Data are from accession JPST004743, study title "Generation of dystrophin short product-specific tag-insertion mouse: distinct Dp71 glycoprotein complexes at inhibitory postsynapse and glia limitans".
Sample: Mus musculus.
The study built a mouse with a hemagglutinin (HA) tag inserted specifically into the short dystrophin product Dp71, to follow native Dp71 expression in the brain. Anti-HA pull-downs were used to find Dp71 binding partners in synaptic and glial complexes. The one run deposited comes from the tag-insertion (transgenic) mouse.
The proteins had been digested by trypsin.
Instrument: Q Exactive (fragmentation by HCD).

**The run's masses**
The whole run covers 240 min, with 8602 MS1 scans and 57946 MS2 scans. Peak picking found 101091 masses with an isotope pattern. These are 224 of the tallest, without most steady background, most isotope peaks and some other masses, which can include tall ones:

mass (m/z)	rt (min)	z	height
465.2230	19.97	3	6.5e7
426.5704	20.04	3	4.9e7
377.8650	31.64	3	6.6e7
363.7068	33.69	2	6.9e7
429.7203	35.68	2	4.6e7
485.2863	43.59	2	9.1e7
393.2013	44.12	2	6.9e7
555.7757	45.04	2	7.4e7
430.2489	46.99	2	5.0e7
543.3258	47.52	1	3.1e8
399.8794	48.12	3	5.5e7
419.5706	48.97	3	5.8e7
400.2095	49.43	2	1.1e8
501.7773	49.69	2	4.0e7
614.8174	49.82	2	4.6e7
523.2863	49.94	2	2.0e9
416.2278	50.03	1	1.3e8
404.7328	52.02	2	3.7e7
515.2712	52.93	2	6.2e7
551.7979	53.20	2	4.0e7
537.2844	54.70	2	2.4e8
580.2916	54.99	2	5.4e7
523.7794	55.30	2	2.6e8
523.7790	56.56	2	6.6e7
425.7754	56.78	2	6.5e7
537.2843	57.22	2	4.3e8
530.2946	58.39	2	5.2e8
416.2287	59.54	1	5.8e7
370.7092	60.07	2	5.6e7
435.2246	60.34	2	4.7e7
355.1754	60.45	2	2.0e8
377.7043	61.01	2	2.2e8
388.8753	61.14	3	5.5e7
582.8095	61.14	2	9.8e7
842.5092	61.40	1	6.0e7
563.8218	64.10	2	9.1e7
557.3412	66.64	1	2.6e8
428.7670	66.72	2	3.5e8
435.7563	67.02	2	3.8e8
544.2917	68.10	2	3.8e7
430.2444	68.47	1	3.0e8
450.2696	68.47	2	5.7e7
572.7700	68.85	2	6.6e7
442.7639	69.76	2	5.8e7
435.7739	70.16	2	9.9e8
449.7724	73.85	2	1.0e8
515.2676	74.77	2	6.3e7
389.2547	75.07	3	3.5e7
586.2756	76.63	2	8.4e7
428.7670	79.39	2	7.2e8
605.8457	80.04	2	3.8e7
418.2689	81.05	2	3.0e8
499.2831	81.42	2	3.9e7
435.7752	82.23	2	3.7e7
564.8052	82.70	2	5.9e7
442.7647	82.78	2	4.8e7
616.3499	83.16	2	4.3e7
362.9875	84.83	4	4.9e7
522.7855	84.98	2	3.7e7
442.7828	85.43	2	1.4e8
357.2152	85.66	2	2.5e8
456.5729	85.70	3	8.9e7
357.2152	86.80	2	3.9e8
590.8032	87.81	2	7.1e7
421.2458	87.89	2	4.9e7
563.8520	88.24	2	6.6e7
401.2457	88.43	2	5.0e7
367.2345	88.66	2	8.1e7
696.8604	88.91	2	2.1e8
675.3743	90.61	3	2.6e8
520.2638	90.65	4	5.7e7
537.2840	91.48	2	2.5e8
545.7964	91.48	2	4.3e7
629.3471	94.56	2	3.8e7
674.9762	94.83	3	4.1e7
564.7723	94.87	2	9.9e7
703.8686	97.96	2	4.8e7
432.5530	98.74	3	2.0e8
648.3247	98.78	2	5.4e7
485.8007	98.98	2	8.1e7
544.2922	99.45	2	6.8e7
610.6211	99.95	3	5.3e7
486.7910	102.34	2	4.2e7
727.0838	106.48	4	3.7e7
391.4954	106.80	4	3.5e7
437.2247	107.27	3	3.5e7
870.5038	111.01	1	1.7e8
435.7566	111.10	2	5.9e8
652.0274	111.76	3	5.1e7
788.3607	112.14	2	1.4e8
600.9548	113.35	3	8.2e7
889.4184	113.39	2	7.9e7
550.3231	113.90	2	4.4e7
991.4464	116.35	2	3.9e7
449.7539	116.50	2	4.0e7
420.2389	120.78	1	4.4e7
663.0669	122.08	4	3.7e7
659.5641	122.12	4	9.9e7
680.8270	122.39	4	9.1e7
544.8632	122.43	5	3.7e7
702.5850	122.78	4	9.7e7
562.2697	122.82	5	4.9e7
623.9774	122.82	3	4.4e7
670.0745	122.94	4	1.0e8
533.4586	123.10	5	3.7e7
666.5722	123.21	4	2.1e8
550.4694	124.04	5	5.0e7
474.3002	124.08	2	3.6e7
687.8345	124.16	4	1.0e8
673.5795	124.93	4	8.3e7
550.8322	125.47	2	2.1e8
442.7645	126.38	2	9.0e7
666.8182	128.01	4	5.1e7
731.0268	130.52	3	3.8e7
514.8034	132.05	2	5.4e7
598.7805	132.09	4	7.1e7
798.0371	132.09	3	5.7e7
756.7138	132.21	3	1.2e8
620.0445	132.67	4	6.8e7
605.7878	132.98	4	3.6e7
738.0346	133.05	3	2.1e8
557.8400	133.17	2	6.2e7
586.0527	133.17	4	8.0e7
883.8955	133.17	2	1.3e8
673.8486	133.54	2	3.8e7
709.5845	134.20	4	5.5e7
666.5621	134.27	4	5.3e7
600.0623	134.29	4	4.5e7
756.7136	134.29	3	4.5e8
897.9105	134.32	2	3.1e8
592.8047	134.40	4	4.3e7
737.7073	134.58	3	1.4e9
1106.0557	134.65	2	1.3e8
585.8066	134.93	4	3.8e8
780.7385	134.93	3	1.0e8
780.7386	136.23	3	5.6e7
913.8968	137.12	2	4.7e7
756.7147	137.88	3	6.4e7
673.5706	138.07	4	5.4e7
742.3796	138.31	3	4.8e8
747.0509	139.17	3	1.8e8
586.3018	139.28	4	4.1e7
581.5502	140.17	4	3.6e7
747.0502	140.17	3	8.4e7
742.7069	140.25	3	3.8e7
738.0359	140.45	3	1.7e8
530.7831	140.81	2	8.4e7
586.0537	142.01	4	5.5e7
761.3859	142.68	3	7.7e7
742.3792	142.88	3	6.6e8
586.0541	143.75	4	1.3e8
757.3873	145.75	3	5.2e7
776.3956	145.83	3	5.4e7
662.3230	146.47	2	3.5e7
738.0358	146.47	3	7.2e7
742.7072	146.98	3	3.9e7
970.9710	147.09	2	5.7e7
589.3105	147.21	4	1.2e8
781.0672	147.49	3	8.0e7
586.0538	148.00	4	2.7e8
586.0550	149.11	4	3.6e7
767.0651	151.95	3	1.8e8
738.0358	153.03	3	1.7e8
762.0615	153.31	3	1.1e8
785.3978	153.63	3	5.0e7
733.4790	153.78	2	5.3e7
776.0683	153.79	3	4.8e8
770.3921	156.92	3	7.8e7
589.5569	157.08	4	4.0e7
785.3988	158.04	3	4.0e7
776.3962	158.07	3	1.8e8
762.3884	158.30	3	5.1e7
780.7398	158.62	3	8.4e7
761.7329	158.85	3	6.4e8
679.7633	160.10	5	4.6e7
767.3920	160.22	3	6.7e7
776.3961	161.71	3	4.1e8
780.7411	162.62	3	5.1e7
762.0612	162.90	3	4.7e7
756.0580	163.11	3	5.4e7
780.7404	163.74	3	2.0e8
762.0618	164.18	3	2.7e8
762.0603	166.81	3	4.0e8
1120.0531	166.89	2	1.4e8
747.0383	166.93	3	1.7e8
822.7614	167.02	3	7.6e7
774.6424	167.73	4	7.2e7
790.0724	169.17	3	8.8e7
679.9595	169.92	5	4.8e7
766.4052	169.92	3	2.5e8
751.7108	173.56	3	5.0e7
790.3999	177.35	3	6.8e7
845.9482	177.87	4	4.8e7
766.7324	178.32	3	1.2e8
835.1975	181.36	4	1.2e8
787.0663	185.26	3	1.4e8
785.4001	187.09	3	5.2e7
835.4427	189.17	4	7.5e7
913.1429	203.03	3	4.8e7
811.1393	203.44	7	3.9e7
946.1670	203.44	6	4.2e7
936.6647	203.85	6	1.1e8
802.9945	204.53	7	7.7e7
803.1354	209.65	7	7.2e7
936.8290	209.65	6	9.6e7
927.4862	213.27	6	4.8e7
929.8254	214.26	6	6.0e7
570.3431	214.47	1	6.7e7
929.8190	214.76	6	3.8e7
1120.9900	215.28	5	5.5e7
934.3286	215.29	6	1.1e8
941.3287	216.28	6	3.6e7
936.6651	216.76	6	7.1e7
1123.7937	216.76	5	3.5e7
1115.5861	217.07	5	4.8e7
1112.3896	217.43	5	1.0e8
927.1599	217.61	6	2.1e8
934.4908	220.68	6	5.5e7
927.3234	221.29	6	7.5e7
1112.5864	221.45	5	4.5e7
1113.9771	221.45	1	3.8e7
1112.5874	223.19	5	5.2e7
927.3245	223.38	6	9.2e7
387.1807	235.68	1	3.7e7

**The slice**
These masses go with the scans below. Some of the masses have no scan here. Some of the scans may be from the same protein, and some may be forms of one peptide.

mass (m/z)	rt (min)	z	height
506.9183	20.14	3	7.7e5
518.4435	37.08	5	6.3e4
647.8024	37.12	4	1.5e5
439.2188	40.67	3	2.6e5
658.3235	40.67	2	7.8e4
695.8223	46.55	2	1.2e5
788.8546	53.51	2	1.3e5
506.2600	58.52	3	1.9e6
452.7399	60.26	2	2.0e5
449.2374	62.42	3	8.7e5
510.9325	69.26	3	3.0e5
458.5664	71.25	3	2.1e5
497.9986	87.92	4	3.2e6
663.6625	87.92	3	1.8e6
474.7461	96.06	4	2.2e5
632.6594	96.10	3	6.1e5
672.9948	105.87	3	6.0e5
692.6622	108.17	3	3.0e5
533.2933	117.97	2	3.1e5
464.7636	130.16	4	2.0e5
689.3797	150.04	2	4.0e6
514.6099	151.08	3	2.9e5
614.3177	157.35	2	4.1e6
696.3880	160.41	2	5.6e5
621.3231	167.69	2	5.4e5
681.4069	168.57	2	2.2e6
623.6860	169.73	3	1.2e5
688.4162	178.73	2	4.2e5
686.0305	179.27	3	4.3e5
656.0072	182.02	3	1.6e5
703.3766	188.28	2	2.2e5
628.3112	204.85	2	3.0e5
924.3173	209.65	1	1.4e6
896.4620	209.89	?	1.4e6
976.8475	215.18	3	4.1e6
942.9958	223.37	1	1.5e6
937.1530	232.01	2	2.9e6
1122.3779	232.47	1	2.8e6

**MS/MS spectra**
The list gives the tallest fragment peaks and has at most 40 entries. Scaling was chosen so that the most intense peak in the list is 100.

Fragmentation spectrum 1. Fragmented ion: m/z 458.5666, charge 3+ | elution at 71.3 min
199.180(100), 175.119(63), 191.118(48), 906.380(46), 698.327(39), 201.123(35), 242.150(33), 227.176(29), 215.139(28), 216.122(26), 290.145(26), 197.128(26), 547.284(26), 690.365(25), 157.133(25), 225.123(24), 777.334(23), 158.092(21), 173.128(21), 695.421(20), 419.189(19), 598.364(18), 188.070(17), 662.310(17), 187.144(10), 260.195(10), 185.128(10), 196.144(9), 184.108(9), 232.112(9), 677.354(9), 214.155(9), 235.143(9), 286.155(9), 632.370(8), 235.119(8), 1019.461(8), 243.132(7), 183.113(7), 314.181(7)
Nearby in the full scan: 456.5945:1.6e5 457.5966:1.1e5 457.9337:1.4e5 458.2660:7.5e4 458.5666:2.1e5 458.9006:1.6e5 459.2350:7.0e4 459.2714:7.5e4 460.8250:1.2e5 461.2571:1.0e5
Peptide: LQLLEDDKES[Formyl]R
ID confidence: fairly confident, 90%
Source protein: Poly [ADP-ribose] polymerase 1 (Parp1, P11103)
Ions assigned: 175.119 (y1) | 906.380 (y7) | 242.150 (b2) | 290.145 (y2) | 547.284 (y4) | 225.123 (b2-NH3) | 777.334 (y6) | 158.092 (y1-NH3) | 419.189 (y3) | 662.310 (y5) | 214.155 (a2) | 1019.461 (y8)

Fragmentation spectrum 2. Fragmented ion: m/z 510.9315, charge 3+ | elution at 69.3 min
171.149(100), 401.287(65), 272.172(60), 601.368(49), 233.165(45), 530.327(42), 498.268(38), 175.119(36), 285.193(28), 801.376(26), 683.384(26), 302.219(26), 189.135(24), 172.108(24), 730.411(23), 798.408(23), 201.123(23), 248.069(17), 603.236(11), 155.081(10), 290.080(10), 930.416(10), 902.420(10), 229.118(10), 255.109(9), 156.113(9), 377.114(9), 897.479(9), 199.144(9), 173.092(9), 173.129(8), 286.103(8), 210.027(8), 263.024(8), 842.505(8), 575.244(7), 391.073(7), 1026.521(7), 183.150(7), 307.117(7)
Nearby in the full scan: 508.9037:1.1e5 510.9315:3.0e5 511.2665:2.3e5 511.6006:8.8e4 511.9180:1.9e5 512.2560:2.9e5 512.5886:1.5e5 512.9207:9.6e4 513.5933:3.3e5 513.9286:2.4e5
Peptide: VVDRDSEEAEVIR[Methyl]
ID confidence: fairly confident, 90%
Source protein: Poly [ADP-ribose] polymerase 1 (Parp1, P11103)
Ions assigned: 171.149 (a2) | 401.287 (y3) | 601.368 (y5) | 530.327 (y4) | 285.193 (y2-NH3) | 801.376 (b7) | 302.219 (y2) | 189.135 (y1) | 172.108 (y1-NH3) | 730.411 (y6) | 201.123 (EV-CO internal) | 930.416 (b8) | 902.420 (a8) | 229.118 (EV internal) | 199.144 (b2)

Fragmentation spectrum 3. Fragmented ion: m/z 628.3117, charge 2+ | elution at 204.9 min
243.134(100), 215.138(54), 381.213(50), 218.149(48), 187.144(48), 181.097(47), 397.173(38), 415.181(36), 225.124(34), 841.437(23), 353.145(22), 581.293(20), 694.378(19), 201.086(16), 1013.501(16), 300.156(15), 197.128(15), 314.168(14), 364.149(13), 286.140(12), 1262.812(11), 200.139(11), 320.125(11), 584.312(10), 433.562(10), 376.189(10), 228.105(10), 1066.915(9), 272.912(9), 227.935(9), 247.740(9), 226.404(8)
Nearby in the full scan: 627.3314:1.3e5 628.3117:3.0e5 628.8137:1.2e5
Peptide: [Formyl]-TLGDFLAEYAK
ID confidence: fairly confident, 85%
Source protein: a variant or close relative of Poly [ADP-ribose] polymerase 1 (Parp1, P11103)
Ions assigned: 243.134 (b2) | 215.138 (a2) | 381.213 (y3) | 218.149 (y2) | 397.173 (b4-H2O) | 415.181 (b4) | 225.124 (b2-H2O) | 841.437 (y7) | 581.293 (y5) | 694.378 (y6) | 201.086 (AE internal) | 1013.501 (y9) | 300.156 (b3) | 314.168 (LAE internal) | 364.149 (AEY internal) | 286.140 (LGD internal) | 200.139 (y2-H2O) | 320.125 (GDF internal) | 376.189 (DFL internal)

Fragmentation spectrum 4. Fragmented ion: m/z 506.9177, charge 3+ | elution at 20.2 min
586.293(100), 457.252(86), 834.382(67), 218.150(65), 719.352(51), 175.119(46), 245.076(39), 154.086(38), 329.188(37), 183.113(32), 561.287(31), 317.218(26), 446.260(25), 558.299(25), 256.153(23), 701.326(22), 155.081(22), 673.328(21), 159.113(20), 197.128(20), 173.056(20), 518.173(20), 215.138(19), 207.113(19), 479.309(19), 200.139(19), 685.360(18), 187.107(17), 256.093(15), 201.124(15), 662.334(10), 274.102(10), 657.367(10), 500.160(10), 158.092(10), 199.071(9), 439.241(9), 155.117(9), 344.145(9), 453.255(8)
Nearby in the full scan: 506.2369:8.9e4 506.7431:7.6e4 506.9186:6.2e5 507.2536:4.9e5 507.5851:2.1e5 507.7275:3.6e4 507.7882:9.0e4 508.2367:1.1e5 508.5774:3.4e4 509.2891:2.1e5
Peptide: RKGDEVDGTDEVAK
ID confidence: confident, 99%
Source protein: Poly [ADP-ribose] polymerase 1 (Parp1, P11103)
Ions assigned: 586.293 (b5) | 457.252 (b4) | 834.382 (y8) | 218.150 (y2) | 719.352 (y7) | 245.076 (DE internal) | 561.287 (y5) | 317.218 (y3) | 446.260 (y4) | 558.299 (a5) | 159.113 (y3++) | 173.056 (GD internal) | 200.139 (y2-H2O) | 685.360 (b6) | 256.093 (DGT-H2O internal) | 201.124 (y2-NH3) | 662.334 (y6) | 274.102 (DGT internal) | 657.367 (a6) | 439.241 (b4-H2O) | 344.145 (DEV internal)

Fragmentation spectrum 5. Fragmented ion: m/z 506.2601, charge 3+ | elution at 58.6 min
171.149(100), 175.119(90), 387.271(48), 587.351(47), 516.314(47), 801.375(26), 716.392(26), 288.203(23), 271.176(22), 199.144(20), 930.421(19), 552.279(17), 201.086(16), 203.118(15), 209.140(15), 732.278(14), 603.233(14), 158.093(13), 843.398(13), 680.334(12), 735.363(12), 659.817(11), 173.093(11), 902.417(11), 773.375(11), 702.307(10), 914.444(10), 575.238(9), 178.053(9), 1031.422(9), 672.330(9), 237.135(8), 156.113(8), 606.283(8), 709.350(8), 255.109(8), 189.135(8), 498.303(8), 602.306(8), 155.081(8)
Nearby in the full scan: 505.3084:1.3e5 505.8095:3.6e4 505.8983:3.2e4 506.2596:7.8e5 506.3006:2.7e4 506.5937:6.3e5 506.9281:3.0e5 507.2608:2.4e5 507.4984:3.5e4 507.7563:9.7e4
Relative to scan 2, this peptide measures about 14.01 Da lighter. Recurring here: scan 2's b2, b7 and b8. Shifted by that mass: that scan's y1 to 175.119, y2 to 288.203, y3 to 387.271, y4 to 516.314, y5 to 587.351.
Peptide: VVDRDSEEAEVIR
ID confidence: confident, 99%
Source protein: Poly [ADP-ribose] polymerase 1 (Parp1, P11103)
Ions assigned: 171.149 (a2) | 175.119 (y1) | 387.271 (y3) | 587.351 (y5) | 516.314 (y4) | 801.375 (b7) | 716.392 (y6) | 288.203 (y2) | 271.176 (y2-NH3) | 199.144 (b2) | 930.421 (b8) | 201.086 (EA internal) | 158.093 (y1-NH3) | 659.817 (y11++) | 173.093 (EA-CO internal) | 902.417 (a8) | 773.375 (a7) | 672.330 (b6) | 606.283 (b11-H2O++) | 709.350 (y12++) | 498.303 (y4-H2O) | 602.306 (y10++)

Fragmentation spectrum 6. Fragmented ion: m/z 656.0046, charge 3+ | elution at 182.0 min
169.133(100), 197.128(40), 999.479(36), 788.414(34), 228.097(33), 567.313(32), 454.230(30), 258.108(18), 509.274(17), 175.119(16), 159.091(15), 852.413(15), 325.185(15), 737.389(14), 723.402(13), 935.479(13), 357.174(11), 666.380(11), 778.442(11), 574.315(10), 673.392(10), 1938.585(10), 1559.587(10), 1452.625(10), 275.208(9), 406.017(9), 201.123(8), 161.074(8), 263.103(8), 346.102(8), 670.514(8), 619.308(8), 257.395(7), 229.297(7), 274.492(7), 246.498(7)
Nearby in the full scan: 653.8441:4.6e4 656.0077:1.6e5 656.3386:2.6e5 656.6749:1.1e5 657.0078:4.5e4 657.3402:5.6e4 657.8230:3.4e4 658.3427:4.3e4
Peptide: PVQELVGMIFDVESM[Oxidation]KK
ID confidence: confident, 99%
Source protein: a variant or close relative of Poly [ADP-ribose] polymerase 1 (Parp1, P11103)
Ions assigned: 169.133 (a2) | 197.128 (b2) | 999.479 (y8) | 788.414 (y7-CH4SO) | 567.313 (b5) | 454.230 (b4) | 258.108 (QE internal) | 509.274 (y4) | 852.413 (y7) | 325.185 (b3) | 737.389 (y6) | 723.402 (b7) | 935.479 (y8-CH4SO) | 357.174 (VQE internal) | 666.380 (b6) | 574.315 (y5-CH4SO) | 673.392 (y6-CH4SO) | 275.208 (y2) | 263.103 (FD internal)

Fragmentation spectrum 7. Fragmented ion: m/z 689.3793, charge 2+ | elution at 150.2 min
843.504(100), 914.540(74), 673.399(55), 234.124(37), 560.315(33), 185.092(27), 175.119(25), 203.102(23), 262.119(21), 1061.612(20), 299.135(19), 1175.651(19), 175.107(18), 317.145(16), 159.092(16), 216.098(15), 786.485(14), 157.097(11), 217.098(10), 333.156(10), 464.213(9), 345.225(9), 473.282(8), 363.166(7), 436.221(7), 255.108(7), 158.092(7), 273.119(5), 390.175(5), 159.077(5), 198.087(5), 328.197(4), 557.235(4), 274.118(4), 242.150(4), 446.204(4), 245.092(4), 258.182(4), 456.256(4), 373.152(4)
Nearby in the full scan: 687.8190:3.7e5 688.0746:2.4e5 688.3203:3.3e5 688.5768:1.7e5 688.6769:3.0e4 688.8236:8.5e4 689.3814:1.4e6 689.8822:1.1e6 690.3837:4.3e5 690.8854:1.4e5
Peptide: TTNFAGILSQGLR
ID confidence: confident, 99%
Source protein: Poly [ADP-ribose] polymerase 1 (Parp1, P11103)
Ions assigned: 843.504 (y8) | 914.540 (y9) | 673.399 (y6) | 234.124 (NF-CO internal) | 560.315 (y5) | 185.092 (b2-H2O) | 175.119 (y1) | 203.102 (b2) | 262.119 (NF internal) | 1061.612 (y10) | 299.135 (b3-H2O) | 1175.651 (y11) | 175.107 (a2) | 317.145 (b3) | 216.098 (TN internal) | 786.485 (y7) | 333.156 (NFA internal) | 464.213 (b4) | 345.225 (y3) | 473.282 (y4) | 363.166 (TNF internal) | 436.221 (a4) | 255.108 (SQG-H2O internal) | 158.092 (y1-NH3) | 273.119 (SQG internal) | 390.175 (NFAG internal) | 198.087 (TN-H2O internal) | 328.197 (y3-NH3) | 242.150 (AGI internal) | 446.204 (b4-H2O) | 456.256 (y4-NH3)

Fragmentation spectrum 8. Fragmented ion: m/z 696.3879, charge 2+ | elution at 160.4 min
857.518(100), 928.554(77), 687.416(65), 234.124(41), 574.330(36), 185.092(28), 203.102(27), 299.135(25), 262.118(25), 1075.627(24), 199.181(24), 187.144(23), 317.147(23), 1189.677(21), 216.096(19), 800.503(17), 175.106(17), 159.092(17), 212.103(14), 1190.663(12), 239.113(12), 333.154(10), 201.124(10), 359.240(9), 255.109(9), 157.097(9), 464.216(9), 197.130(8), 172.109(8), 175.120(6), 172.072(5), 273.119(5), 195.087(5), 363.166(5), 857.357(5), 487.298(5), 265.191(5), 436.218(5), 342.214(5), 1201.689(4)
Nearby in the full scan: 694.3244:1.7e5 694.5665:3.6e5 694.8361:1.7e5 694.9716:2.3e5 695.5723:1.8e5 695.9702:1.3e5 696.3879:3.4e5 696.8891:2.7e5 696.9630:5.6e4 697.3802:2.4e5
Against scan 7, the neutral mass is about 14.02 Da heavier. The peaks in common include scan 7's b2, b3 and b4. Moved by the same mass: that scan's y3 to 359.240, y4 to 487.298, y5 to 574.330, y6 to 687.416, y7 to 800.503.
Peptide: TTNFAGILSQGLR[Methyl]
ID confidence: leaning, 80%
Source protein: Poly [ADP-ribose] polymerase 1 (Parp1, P11103), if the peptide is right
Ions assigned: 857.518 (y8) | 928.554 (y9) | 687.416 (y6) | 234.124 (NF-CO internal) | 574.330 (y5) | 185.092 (b2-H2O) | 203.102 (b2) | 299.135 (b3-H2O) | 262.118 (NF internal) | 1075.627 (y10) | 317.147 (b3) | 1189.677 (y11) | 216.096 (TN internal) | 800.503 (y7) | 175.106 (a2) | 333.154 (NFA internal) | 201.124 (LS internal) | 359.240 (y3) | 255.109 (SQG-H2O internal) | 464.216 (b4) | 172.109 (y1-NH3) | 273.119 (SQG internal) | 363.166 (TNF internal) | 487.298 (y4) | 436.218 (a4) | 342.214 (y3-NH3)

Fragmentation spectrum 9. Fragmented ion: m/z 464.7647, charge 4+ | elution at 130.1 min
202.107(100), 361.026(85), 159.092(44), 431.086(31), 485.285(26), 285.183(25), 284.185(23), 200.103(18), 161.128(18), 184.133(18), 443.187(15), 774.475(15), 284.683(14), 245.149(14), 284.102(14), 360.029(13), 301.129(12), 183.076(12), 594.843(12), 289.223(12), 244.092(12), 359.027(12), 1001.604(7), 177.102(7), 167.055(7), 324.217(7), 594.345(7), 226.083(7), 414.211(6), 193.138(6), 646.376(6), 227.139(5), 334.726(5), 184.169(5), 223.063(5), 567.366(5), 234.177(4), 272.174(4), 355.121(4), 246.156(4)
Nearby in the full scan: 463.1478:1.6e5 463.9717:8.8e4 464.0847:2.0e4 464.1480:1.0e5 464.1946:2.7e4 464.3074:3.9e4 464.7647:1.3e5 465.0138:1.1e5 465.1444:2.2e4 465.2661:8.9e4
Peptide: AQNELIWNIKDELK[Methyl]K
ID confidence: tentative, 45%
Other contenders: AQNELIWNIKDELKK[Methyl], doubtful, 35%
These differ only in where the modification sits.
Source protein: Poly [ADP-ribose] polymerase 1 (Parp1, P11103), if the peptide is right
Ions assigned for the first candidate: 159.092 (imm(W)) | 200.103 (b2) | 443.187 (b4) | 774.475 (y6) | 183.076 (b2-NH3) | 289.223 (y2) | 1001.604 (y8) | 594.345 (y9++) | 414.211 (IWN internal) | 646.376 (y5)

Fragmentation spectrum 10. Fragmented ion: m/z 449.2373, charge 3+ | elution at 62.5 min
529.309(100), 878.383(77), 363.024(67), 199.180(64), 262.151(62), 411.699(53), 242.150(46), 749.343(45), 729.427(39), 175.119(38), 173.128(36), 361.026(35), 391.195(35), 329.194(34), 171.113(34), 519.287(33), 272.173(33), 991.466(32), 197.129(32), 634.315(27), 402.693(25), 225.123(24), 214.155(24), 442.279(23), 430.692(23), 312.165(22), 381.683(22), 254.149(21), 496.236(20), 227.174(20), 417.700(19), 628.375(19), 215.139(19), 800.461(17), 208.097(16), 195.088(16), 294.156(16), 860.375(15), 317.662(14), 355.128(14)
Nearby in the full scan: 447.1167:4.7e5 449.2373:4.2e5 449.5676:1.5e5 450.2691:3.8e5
Relative to scan 1, the neutral mass is about 27.99 Da lighter. Shared peaks include scan 1's b2 and y1. Shifted by that mass: scan 1's y2 to 262.151, y3 to 391.195, y4 to 519.287, y5 to 634.315, y6 to 749.343.
Peptide: LQLLEDDKESR
ID confidence: confident, 99%
Source protein: Poly [ADP-ribose] polymerase 1 (Parp1, P11103)
Ions assigned: 878.383 (y7) | 262.151 (y2) | 242.150 (b2) | 749.343 (y6) | 175.119 (y1) | 391.195 (y3) | 519.287 (y4) | 991.466 (y8) | 634.315 (y5) | 225.123 (b2-NH3) | 214.155 (a2) | 430.692 (y7-H2O++) | 496.236 (y8++) | 860.375 (y7-H2O) | 317.662 (y5++)

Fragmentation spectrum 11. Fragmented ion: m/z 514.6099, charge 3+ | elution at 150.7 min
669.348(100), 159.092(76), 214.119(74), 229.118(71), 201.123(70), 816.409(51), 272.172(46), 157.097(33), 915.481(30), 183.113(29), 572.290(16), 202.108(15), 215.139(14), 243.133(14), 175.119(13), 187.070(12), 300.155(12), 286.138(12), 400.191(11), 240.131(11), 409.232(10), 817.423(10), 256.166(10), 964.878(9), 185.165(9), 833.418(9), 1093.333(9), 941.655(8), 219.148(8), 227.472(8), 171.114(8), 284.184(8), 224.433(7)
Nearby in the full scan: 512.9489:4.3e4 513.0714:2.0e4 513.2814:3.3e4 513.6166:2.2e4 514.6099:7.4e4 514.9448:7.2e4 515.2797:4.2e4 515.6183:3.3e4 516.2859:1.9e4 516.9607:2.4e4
Peptide: LDLEGVVFPYHPR
ID confidence: confident, 99%
Source protein: Hyaluronan and proteoglycan link protein 4 (Hapln4, Q80WM4)
Ions assigned: 669.348 (y5) | 229.118 (b2) | 201.123 (a2) | 816.409 (y6) | 272.172 (y2) | 157.097 (GV internal) | 915.481 (y7) | 572.290 (y4) | 215.139 (LE-CO internal) | 243.133 (LE internal) | 175.119 (y1) | 187.070 (EG internal) | 300.155 (LEG internal) | 286.138 (EGV internal) | 400.191 (y6-NH3++) | 409.232 (y3) | 256.166 (GVV internal)

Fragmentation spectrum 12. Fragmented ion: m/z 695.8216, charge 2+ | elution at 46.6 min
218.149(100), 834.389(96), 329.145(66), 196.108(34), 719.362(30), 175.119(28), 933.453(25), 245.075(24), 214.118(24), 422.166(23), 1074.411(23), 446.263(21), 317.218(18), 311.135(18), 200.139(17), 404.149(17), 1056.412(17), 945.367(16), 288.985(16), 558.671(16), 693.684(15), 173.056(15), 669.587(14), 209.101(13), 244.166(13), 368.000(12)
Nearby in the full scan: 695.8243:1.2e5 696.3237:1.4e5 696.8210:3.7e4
Against scan 4, the neutral mass is about 128.10 Da lighter. Shared peaks include that scan's y2, y3, y4, y7 and y8. Moved by the same mass: scan 4's b4 to 329.145 (b3 here).
Peptide: [Formyl]-KGDEVDGTDEVAK
ID confidence: fairly confident, 90%
Source protein: Poly [ADP-ribose] polymerase 1 (Parp1, P11103)
Ions assigned: 218.149 (y2) | 834.389 (y8) | 329.145 (b3) | 196.108 (b2-H2O) | 719.362 (y7) | 933.453 (y9) | 245.075 (DE internal) | 214.118 (b2) | 1074.411 (b10) | 446.263 (y4) | 317.218 (y3) | 311.135 (b3-H2O) | 200.139 (y2-H2O) | 1056.412 (b10-H2O) | 945.367 (b9) | 173.056 (GD internal)

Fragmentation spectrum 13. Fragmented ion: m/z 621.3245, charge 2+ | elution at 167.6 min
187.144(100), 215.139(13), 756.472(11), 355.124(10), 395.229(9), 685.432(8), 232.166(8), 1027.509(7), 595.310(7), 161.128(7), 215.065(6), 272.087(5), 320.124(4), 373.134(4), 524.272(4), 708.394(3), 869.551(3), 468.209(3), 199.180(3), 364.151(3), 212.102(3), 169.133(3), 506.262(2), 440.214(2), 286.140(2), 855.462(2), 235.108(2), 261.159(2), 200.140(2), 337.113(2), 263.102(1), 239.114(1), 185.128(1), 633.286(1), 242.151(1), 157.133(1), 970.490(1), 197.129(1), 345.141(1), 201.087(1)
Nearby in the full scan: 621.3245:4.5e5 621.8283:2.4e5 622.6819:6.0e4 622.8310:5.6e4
Peptide: no reliable match

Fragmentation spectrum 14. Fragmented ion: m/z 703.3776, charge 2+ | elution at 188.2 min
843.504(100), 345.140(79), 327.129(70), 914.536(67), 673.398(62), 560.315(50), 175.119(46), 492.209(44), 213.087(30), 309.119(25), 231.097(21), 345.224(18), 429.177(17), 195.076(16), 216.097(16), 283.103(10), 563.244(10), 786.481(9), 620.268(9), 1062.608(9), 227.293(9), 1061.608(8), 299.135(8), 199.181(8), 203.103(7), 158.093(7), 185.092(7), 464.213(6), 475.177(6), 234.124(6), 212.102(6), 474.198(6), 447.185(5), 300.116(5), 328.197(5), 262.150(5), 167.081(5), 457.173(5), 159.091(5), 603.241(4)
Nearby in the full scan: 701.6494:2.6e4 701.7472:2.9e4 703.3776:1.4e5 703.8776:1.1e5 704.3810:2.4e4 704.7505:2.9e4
Relative to scan 7, the neutral mass is about 28.00 Da heavier. Recurring here: scan 7's y1, y3, y5, y6, y7, y8, y9 and y10. Moved by the same mass: scan 7's b2 to 231.097, b3 to 345.140, b4 to 492.209.
Peptide: [Formyl]-TTNFAGILSQGLR
ID confidence: fairly confident, 85%
Source protein: Poly [ADP-ribose] polymerase 1 (Parp1, P11103)
Ions assigned: 843.504 (y8) | 345.140 (b3) | 327.129 (b3-H2O) | 914.536 (y9) | 673.398 (y6) | 560.315 (y5) | 175.119 (y1) | 492.209 (b4) | 213.087 (b2-H2O) | 231.097 (b2) | 345.224 (y3) | 216.097 (TN internal) | 563.244 (b5) | 786.481 (y7) | 620.268 (b6) | 1062.608 (y10 M+1) | 1061.608 (y10) | 203.103 (a2) | 158.093 (y1-NH3) | 464.213 (a4) | 475.177 (b4-NH3) | 474.198 (b4-H2O) | 328.197 (y3-NH3) | 603.241 (b6-NH3)

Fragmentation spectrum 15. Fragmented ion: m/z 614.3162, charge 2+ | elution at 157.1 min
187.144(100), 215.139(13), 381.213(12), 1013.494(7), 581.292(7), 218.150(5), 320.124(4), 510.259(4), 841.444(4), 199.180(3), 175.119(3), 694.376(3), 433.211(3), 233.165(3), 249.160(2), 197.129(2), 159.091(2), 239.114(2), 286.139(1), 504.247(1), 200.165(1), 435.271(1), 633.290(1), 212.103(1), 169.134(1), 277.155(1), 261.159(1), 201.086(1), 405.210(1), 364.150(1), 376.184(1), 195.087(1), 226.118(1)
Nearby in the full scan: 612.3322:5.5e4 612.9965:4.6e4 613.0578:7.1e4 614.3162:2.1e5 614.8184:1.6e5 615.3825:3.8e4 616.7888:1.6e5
Against scan 3, the neutral mass is about 27.99 Da lighter. Shared peaks include scan 3's y2, y3, y5, y6, y7 and y9. Moved by the same mass: scan 3's b2 to 215.139.
Peptide: TLGDFLAEYAK
ID confidence: confident, 99%
Source protein: a variant or close relative of Poly [ADP-ribose] polymerase 1 (Parp1, P11103)
Ions assigned: 187.144 (a2) | 215.139 (b2) | 381.213 (y3) | 1013.494 (y9) | 581.292 (y5) | 218.150 (y2) | 320.124 (GDF internal) | 510.259 (y4) | 841.444 (y7) | 694.376 (y6) | 433.211 (LGDF internal) | 233.165 (FL-CO internal) | 197.129 (b2-H2O) | 286.139 (LGD internal) | 261.159 (FL internal) | 201.086 (AE internal) | 364.150 (AEY internal) | 376.184 (DFL internal)

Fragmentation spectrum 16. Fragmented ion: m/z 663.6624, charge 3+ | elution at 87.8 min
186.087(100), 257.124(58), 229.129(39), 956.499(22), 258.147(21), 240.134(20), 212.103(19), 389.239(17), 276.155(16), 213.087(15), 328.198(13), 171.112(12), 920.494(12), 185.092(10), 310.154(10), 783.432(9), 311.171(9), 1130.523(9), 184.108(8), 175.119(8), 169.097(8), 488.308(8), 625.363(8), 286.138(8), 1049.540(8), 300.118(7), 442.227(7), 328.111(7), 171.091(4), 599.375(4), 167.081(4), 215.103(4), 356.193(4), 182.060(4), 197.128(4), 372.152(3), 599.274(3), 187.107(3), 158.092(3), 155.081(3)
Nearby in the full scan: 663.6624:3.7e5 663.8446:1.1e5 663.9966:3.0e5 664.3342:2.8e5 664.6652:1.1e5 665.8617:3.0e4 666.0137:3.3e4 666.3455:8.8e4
Peptide: GGAAVDPDSGLEHSAHVLEK
ID confidence: confident, 99%
Source protein: Poly [ADP-ribose] polymerase 1 (Parp1, P11103)
Ions assigned: 186.087 (b3) | 257.124 (b4) | 229.129 (a4) | 258.147 (y2-H2O) | 389.239 (y3) | 276.155 (y2) | 213.087 (DP internal) | 328.198 (a5) | 171.112 (AV internal) | 920.494 (y8) | 185.092 (DP-CO internal) | 783.432 (y7) | 488.308 (y4) | 625.363 (y5) | 286.138 (AVD internal) | 1049.540 (y9) | 300.118 (PDS internal) | 328.111 (DPD internal) | 215.103 (VD internal) | 356.193 (b5) | 187.107 (VD-CO internal) | 158.092 (a3)

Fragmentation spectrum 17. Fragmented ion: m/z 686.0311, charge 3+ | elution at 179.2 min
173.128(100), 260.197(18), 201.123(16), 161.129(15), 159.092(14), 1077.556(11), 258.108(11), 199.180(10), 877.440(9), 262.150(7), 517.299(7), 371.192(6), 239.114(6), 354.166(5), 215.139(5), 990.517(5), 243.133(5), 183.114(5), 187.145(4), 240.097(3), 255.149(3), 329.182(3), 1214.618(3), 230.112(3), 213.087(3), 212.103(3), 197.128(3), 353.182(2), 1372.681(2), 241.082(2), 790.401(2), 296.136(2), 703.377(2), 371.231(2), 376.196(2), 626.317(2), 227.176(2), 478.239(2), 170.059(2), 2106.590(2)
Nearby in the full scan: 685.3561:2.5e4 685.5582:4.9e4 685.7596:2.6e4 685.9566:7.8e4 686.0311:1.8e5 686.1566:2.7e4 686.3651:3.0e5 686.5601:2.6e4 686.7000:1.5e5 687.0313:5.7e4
Peptide: none found

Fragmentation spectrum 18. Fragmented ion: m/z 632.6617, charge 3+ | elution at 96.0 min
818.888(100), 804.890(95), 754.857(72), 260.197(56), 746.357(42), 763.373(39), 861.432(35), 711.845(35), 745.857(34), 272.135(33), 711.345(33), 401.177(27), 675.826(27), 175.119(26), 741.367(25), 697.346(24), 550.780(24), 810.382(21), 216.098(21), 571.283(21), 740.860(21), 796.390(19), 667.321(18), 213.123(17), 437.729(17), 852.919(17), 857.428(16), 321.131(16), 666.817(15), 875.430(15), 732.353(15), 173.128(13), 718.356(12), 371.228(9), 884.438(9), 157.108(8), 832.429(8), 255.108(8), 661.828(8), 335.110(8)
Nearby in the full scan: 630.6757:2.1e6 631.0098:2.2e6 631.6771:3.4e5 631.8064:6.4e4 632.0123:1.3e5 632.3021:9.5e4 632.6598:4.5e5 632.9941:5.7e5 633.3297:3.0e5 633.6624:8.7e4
Peptide: RDELGFRPEYSASQLK
ID confidence: confident, 99%
Source protein: Poly [ADP-ribose] polymerase 1 (Parp1, P11103)
Ions assigned: 818.888 (b14++) | 754.857 (b13++) | 260.197 (y2) | 746.357 (b13-H2O++ M+1) | 861.432 (y15-H2O++) | 711.845 (b12++ M+1) | 745.857 (b13-H2O++) | 272.135 (b2) | 711.345 (b12++) | 401.177 (b3) | 675.826 (b11++) | 550.780 (b9++) | 810.382 (b14-NH3++) | 216.098 (SQ internal) | 571.283 (b5) | 667.321 (b11-H2O++ M+1) | 437.729 (b7++) | 857.428 (b7-NH3) | 666.817 (b11-H2O++) | 875.430 (b15++) | 718.356 (b6) | 371.228 (y3-NH3) | 255.108 (b2-NH3)

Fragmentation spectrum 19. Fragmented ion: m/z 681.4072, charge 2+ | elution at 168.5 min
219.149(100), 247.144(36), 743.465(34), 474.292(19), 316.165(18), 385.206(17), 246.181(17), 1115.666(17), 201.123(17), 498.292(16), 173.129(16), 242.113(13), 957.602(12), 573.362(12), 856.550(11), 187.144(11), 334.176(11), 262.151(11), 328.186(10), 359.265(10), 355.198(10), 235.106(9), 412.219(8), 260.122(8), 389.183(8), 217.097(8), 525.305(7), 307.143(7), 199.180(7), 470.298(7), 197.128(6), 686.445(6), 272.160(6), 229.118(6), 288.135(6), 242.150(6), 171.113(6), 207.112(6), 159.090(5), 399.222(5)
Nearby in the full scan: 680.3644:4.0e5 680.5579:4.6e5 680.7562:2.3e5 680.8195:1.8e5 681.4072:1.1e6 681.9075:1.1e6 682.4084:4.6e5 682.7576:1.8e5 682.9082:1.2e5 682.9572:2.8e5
Peptide: VFSATLGLVDIVK
ID confidence: confident, 99%
Source protein: Poly [ADP-ribose] polymerase 1 (Parp1, P11103)
Ions assigned: 219.149 (a2) | 247.144 (b2) | 743.465 (y7) | 474.292 (y4) | 316.165 (b3-H2O) | 385.206 (GLVD internal) | 246.181 (y2) | 1115.666 (y11) | 201.123 (DI-CO internal) | 242.113 (SAT-H2O internal) | 957.602 (y9) | 573.362 (y5) | 856.550 (y8) | 334.176 (b3) | 328.186 (LVD internal) | 359.265 (y3) | 235.106 (FS internal) | 260.122 (SAT internal) | 217.097 (FS-H2O internal) | 470.298 (y9-H2O++) | 686.445 (y6) | 272.160 (TLG internal) | 229.118 (DI internal) | 171.113 (LG internal) | 207.112 (FS-CO internal)

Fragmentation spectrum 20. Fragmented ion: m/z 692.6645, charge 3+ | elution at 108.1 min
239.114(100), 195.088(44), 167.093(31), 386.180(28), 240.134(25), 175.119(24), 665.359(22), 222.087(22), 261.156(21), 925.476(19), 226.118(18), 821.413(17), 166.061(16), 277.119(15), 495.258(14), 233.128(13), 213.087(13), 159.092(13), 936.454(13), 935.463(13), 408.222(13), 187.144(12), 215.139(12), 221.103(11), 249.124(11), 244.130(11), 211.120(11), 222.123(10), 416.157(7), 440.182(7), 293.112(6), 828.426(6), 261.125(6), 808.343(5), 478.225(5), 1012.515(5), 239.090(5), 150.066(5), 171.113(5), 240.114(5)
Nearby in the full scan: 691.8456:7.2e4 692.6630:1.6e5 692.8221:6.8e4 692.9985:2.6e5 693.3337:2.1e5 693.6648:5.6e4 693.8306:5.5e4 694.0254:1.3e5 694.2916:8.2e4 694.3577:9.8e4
Peptide: THFEYEKESPYGLSFNK
ID confidence: confident, 99%
Source protein: Tight junction protein 1 (Tjp1, P39447)
Ions assigned: 239.114 (b2) | 386.180 (b3) | 665.359 (y6) | 261.156 (y2) | 925.476 (y8) | 277.119 (FE internal) | 495.258 (y4) | 233.128 (PY-CO internal) | 408.222 (y3) | 221.103 (b2-H2O) | 249.124 (FE-CO internal) | 244.130 (y2-NH3) | 211.120 (a2) | 440.182 (FEY internal) | 293.112 (EY internal) | 828.426 (y7) | 261.125 (PY internal) | 478.225 (y4-NH3) | 1012.515 (y9) | 171.113 (GL internal)

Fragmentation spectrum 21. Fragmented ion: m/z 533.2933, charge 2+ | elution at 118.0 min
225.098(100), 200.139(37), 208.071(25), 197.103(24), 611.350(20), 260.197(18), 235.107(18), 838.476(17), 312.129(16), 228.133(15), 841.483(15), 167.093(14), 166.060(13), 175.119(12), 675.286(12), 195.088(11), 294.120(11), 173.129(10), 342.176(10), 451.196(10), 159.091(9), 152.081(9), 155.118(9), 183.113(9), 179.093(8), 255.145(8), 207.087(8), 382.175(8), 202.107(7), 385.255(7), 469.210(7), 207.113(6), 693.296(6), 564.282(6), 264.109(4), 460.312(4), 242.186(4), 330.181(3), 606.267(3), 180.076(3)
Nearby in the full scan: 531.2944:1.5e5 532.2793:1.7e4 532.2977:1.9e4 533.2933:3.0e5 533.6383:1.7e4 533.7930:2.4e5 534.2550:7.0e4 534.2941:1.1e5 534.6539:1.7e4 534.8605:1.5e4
Peptide: SHSFFSLLK
ID confidence: confident, 99%
Source protein: APC membrane recruitment protein 2 (Amer2, Q8CCJ4)
Ions assigned: 225.098 (b2) | 197.103 (a2) | 260.197 (y2) | 235.107 (SF internal) | 312.129 (b3) | 841.483 (y7) | 675.286 (b6-H2O) | 294.120 (b3-H2O) | 207.087 (b2-H2O) | 382.175 (SFF internal) | 469.210 (SFFS internal) | 207.113 (SF-CO internal) | 693.296 (b6) | 460.312 (y4) | 242.186 (y2-H2O) | 606.267 (b5)
Probable second peptide in the scan: NINLPEIPR [z=2] - 175.119 (y1) | 228.133 (b2) | 342.176 (b3) | 385.255 (y3) | 611.350 (y5) | 838.476 (y7)

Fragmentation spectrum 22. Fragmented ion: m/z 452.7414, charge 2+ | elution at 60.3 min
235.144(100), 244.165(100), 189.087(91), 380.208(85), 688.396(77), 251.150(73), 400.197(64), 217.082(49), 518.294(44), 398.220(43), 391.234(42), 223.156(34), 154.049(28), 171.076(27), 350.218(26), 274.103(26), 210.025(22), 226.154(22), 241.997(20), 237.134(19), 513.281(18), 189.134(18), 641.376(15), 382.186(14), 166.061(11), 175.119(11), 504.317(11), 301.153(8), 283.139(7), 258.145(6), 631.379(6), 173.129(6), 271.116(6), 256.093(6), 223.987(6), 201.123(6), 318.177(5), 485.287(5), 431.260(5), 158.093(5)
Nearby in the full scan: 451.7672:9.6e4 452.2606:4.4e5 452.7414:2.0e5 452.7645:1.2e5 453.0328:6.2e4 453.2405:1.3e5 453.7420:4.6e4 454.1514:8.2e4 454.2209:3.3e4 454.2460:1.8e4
Peptide: SEGLSLE[Methyl]R
ID confidence: tentative, 55%
Other contenders: SEGLSLER[Methyl], doubtful, 30%
These differ only in where the modification sits.
Source protein: Hepatoma-derived growth factor-related protein 2 (Hdgfl2, Q3UMU9)
Ions assigned for the first candidate: 189.087 (a2) | 688.396 (y6) | 217.082 (b2) | 518.294 (y4) | 274.103 (b3) | 175.119 (y1) | 301.153 (y2-NH3) | 258.145 (GLS internal) | 631.379 (y5) | 256.093 (b3-H2O) | 318.177 (y2) | 431.260 (y3) | 158.093 (y1-NH3)

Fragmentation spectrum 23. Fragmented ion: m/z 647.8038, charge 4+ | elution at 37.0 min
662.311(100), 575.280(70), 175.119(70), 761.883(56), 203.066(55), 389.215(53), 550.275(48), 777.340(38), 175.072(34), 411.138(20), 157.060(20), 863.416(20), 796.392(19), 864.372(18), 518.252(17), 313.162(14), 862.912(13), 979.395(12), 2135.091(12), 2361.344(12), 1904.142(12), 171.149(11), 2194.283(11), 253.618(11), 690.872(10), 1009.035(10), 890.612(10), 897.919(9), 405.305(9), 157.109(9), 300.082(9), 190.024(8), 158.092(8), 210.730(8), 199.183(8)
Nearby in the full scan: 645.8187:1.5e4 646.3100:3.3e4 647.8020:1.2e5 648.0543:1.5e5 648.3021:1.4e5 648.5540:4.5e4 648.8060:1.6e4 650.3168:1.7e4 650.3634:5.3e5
Peptide: RPKPERPPSTSSSDSDSDSGEVDR
ID confidence: fairly confident, 90%
Source protein: Hepatoma-derived growth factor-related protein 2 (Hdgfl2, Q3UMU9)
Ions assigned: 662.311 (y6) | 575.280 (y5) | 175.119 (y1) | 761.883 (b14++) | 203.066 (SD internal) | 389.215 (y3) | 777.340 (y7) | 175.072 (SS internal) | 157.060 (SS-H2O internal) | 863.416 (b16++ M+1) | 796.392 (b15-H2O++) | 864.372 (y8) | 518.252 (y4) | 862.912 (b16++) | 979.395 (y9) | 897.919 (b17-NH3++) | 157.109 (y1-H2O) | 158.092 (y1-NH3)

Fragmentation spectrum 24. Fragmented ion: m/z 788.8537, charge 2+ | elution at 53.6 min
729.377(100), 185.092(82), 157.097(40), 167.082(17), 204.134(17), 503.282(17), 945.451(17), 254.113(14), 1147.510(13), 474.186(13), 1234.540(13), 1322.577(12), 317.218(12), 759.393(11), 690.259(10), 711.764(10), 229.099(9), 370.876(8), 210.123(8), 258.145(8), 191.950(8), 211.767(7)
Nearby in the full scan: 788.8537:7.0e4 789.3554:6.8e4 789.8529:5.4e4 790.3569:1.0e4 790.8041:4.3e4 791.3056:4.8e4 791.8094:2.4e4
Peptide: GTPSSSDSEPEGELGK
ID confidence: fairly confident, 90%
Source protein: Hepatoma-derived growth factor-related protein 2 (Hdgfl2, Q3UMU9)
Ions assigned: 729.377 (y7) | 185.092 (PS internal) | 157.097 (PS-CO internal) | 167.082 (PS-H2O internal) | 204.134 (y2) | 503.282 (y5) | 945.451 (y9) | 1147.510 (y11) | 1234.540 (y12) | 317.218 (y3)

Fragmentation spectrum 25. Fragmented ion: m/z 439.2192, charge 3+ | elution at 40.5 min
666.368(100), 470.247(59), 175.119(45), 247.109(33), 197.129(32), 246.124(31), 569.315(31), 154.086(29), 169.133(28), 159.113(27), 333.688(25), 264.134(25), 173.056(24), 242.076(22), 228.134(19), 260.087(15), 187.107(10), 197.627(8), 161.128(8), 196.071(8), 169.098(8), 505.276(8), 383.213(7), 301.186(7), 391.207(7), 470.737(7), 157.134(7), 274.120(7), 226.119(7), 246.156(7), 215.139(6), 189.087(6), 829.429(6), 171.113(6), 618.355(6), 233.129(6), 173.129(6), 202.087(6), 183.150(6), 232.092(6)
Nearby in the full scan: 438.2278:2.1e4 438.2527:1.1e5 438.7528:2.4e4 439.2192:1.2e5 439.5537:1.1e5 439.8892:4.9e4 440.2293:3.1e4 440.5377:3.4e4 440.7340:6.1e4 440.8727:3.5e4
Peptide: DGSVQYPVSHAR
ID confidence: confident, 99%
Source protein: Hyaluronan and proteoglycan link protein 4 (Hapln4, Q80WM4)
Ions assigned: 666.368 (y6) | 470.247 (y4) | 175.119 (y1) | 197.129 (PV internal) | 569.315 (y5) | 169.133 (PV-CO internal) | 159.113 (SV-CO internal) | 333.688 (y6++) | 173.056 (b2) | 242.076 (b3-H2O) | 228.134 (VQ internal) | 260.087 (b3) | 187.107 (SV internal) | 169.098 (SV-H2O internal) | 383.213 (y3) | 470.737 (y8-NH3++) | 246.156 (y2) | 829.429 (y7) | 232.092 (a3)

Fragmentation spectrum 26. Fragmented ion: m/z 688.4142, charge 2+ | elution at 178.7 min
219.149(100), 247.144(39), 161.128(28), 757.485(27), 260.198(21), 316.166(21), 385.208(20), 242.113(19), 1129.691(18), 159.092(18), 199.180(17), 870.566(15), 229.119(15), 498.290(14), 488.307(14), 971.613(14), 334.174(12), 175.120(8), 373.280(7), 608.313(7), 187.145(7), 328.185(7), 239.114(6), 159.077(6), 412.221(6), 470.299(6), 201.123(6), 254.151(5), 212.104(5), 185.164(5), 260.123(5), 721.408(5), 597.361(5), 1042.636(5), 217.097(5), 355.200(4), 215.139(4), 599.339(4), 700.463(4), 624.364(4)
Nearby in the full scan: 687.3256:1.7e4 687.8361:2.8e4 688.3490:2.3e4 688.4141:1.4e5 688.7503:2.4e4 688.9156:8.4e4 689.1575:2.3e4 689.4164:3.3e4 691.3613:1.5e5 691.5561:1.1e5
Peptide: no peptide assigned

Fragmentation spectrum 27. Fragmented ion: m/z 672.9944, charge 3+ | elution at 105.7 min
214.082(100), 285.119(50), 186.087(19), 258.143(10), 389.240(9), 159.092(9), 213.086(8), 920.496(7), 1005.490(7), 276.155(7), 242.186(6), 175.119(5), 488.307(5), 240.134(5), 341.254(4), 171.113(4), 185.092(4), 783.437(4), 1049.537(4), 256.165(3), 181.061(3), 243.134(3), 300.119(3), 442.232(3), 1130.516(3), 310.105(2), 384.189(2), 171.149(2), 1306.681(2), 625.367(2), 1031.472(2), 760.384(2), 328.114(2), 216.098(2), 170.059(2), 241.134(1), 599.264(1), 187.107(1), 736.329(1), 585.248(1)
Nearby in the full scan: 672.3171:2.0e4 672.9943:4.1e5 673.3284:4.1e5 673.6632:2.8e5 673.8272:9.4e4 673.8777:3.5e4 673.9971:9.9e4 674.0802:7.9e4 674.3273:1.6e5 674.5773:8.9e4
Compared with scan 16, the neutral mass is about 28.00 Da heavier. Recurring here: that scan's y2, y3, y4, y5, y7, y8 and y9. Shifted by that mass: scan 16's b3 to 214.082, b4 to 285.119, b5 to 384.189.
Peptide: [Formyl]-GGAAVDPDSGLEHSAHVLEK
ID confidence: fairly confident, 90%
Source protein: Poly [ADP-ribose] polymerase 1 (Parp1, P11103)
Ions assigned: 214.082 (b3) | 285.119 (b4) | 186.087 (a3) | 258.143 (y2-H2O) | 389.240 (y3) | 213.086 (DP internal) | 920.496 (y8) | 276.155 (y2) | 488.307 (y4) | 171.113 (AV internal) | 185.092 (DP-CO internal) | 783.437 (y7) | 1049.537 (y9) | 243.134 (LE internal) | 300.119 (PDS internal) | 384.189 (b5) | 1306.681 (y12) | 625.367 (y5) | 328.114 (DPD internal) | 599.264 (PDSGLE internal)

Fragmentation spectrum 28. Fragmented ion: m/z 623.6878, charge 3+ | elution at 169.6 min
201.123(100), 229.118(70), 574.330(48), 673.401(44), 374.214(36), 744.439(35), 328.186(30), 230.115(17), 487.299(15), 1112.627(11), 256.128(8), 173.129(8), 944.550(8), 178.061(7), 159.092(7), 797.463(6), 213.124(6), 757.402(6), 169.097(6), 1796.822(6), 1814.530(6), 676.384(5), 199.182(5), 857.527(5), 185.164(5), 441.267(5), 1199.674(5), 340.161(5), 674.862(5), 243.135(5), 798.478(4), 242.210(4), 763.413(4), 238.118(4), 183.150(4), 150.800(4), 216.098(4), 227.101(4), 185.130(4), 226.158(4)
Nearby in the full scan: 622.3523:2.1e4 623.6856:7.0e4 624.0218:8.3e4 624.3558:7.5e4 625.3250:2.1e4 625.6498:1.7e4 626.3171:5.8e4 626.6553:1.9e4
Peptide: DIVLTQSPASLAVSLGQR[Methyl]
ID confidence: fairly confident, 85%
Source protein: Ig kappa chain V-III region PC 7043 (P01665)
Ions assigned: 201.123 (a2) | 229.118 (b2) | 574.330 (y5) | 673.401 (y6) | 374.214 (y3) | 744.439 (y7) | 328.186 (b3) | 230.115 (TQ internal) | 487.299 (y4) | 256.128 (SPA internal) | 944.550 (y9) | 757.402 (b7) | 169.097 (PA internal) | 857.527 (y8) | 441.267 (b4) | 1199.674 (y12) | 238.118 (SPA-H2O internal) | 216.098 (QS internal) | 185.130 (LA internal)

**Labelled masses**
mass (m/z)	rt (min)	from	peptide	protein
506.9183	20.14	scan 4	RKGDEVDGTDEVAK	Parp1
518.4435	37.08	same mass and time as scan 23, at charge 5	RPKPERPPSTSSSDSDSDSGEVDR	Hdgfl2
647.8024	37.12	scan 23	RPKPERPPSTSSSDSDSDSGEVDR	Hdgfl2
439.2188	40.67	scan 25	DGSVQYPVSHAR	Hapln4
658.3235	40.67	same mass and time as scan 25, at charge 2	DGSVQYPVSHAR	Hapln4
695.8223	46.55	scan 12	[Formyl]-KGDEVDGTDEVAK	Parp1
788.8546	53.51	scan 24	GTPSSSDSEPEGELGK	Hdgfl2
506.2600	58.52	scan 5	VVDRDSEEAEVIR	Parp1
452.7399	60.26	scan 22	SEGLSLE[Methyl]R (site uncertain)	Hdgfl2
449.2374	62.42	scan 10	LQLLEDDKESR	Parp1
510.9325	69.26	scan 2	VVDRDSEEAEVIR[Methyl]	Parp1
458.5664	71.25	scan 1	LQLLEDDKES[Formyl]R	Parp1
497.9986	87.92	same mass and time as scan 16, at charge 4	GGAAVDPDSGLEHSAHVLEK	Parp1
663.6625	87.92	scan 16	GGAAVDPDSGLEHSAHVLEK	Parp1
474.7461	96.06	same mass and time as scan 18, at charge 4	RDELGFRPEYSASQLK	Parp1
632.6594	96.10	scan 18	RDELGFRPEYSASQLK	Parp1
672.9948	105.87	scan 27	[Formyl]-GGAAVDPDSGLEHSAHVLEK	Parp1
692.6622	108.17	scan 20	THFEYEKESPYGLSFNK	Tjp1
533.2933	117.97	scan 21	SHSFFSLLK	Amer2
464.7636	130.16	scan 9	AQNELIWNIKDELK[Methyl]K (only a guess)	Parp1, if the peptide is right
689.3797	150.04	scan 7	TTNFAGILSQGLR	Parp1
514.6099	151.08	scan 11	LDLEGVVFPYHPR	Hapln4
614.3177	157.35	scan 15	TLGDFLAEYAK	a variant or close relative of Parp1
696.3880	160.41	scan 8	TTNFAGILSQGLR[Methyl] (uncertain)	Parp1, if the peptide is right
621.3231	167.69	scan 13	unknown	-
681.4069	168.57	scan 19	VFSATLGLVDIVK	Parp1
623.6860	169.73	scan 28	DIVLTQSPASLAVSLGQR[Methyl]	Ig kappa chain V-III region PC 7043 (P01665)
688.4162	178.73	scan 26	unknown	-
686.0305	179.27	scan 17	unknown	-
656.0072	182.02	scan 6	PVQELVGMIFDVESM[Oxidation]KK	a variant or close relative of Parp1
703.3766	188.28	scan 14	[Formyl]-TTNFAGILSQGLR	Parp1
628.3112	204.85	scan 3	[Formyl]-TLGDFLAEYAK	a variant or close relative of Parp1
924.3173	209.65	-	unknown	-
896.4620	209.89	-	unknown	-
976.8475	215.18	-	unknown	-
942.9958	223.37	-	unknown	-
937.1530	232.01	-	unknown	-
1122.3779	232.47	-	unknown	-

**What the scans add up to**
- Scans 1, 2, 3, 4, 5, 6, 7, 10, 12, 14, 15, 16, 18, 19 and 27: 10 peptides of Poly [ADP-ribose] polymerase 1 (Parp1, P11103) or of its close relatives. Scans 8 and 9 may belong here too.
- Scans 11 and 25: 2 peptides of Hyaluronan and proteoglycan link protein 4 (Hapln4, Q80WM4). These scans cover residues 159-171 and 217-228 of its 400 residues.
- Scans 22, 23 and 24: 3 peptides of Hepatoma-derived growth factor-related protein 2 (Hdgfl2, Q3UMU9). These scans cover residues 293-316, 388-403 and 450-457 of its 669 residues.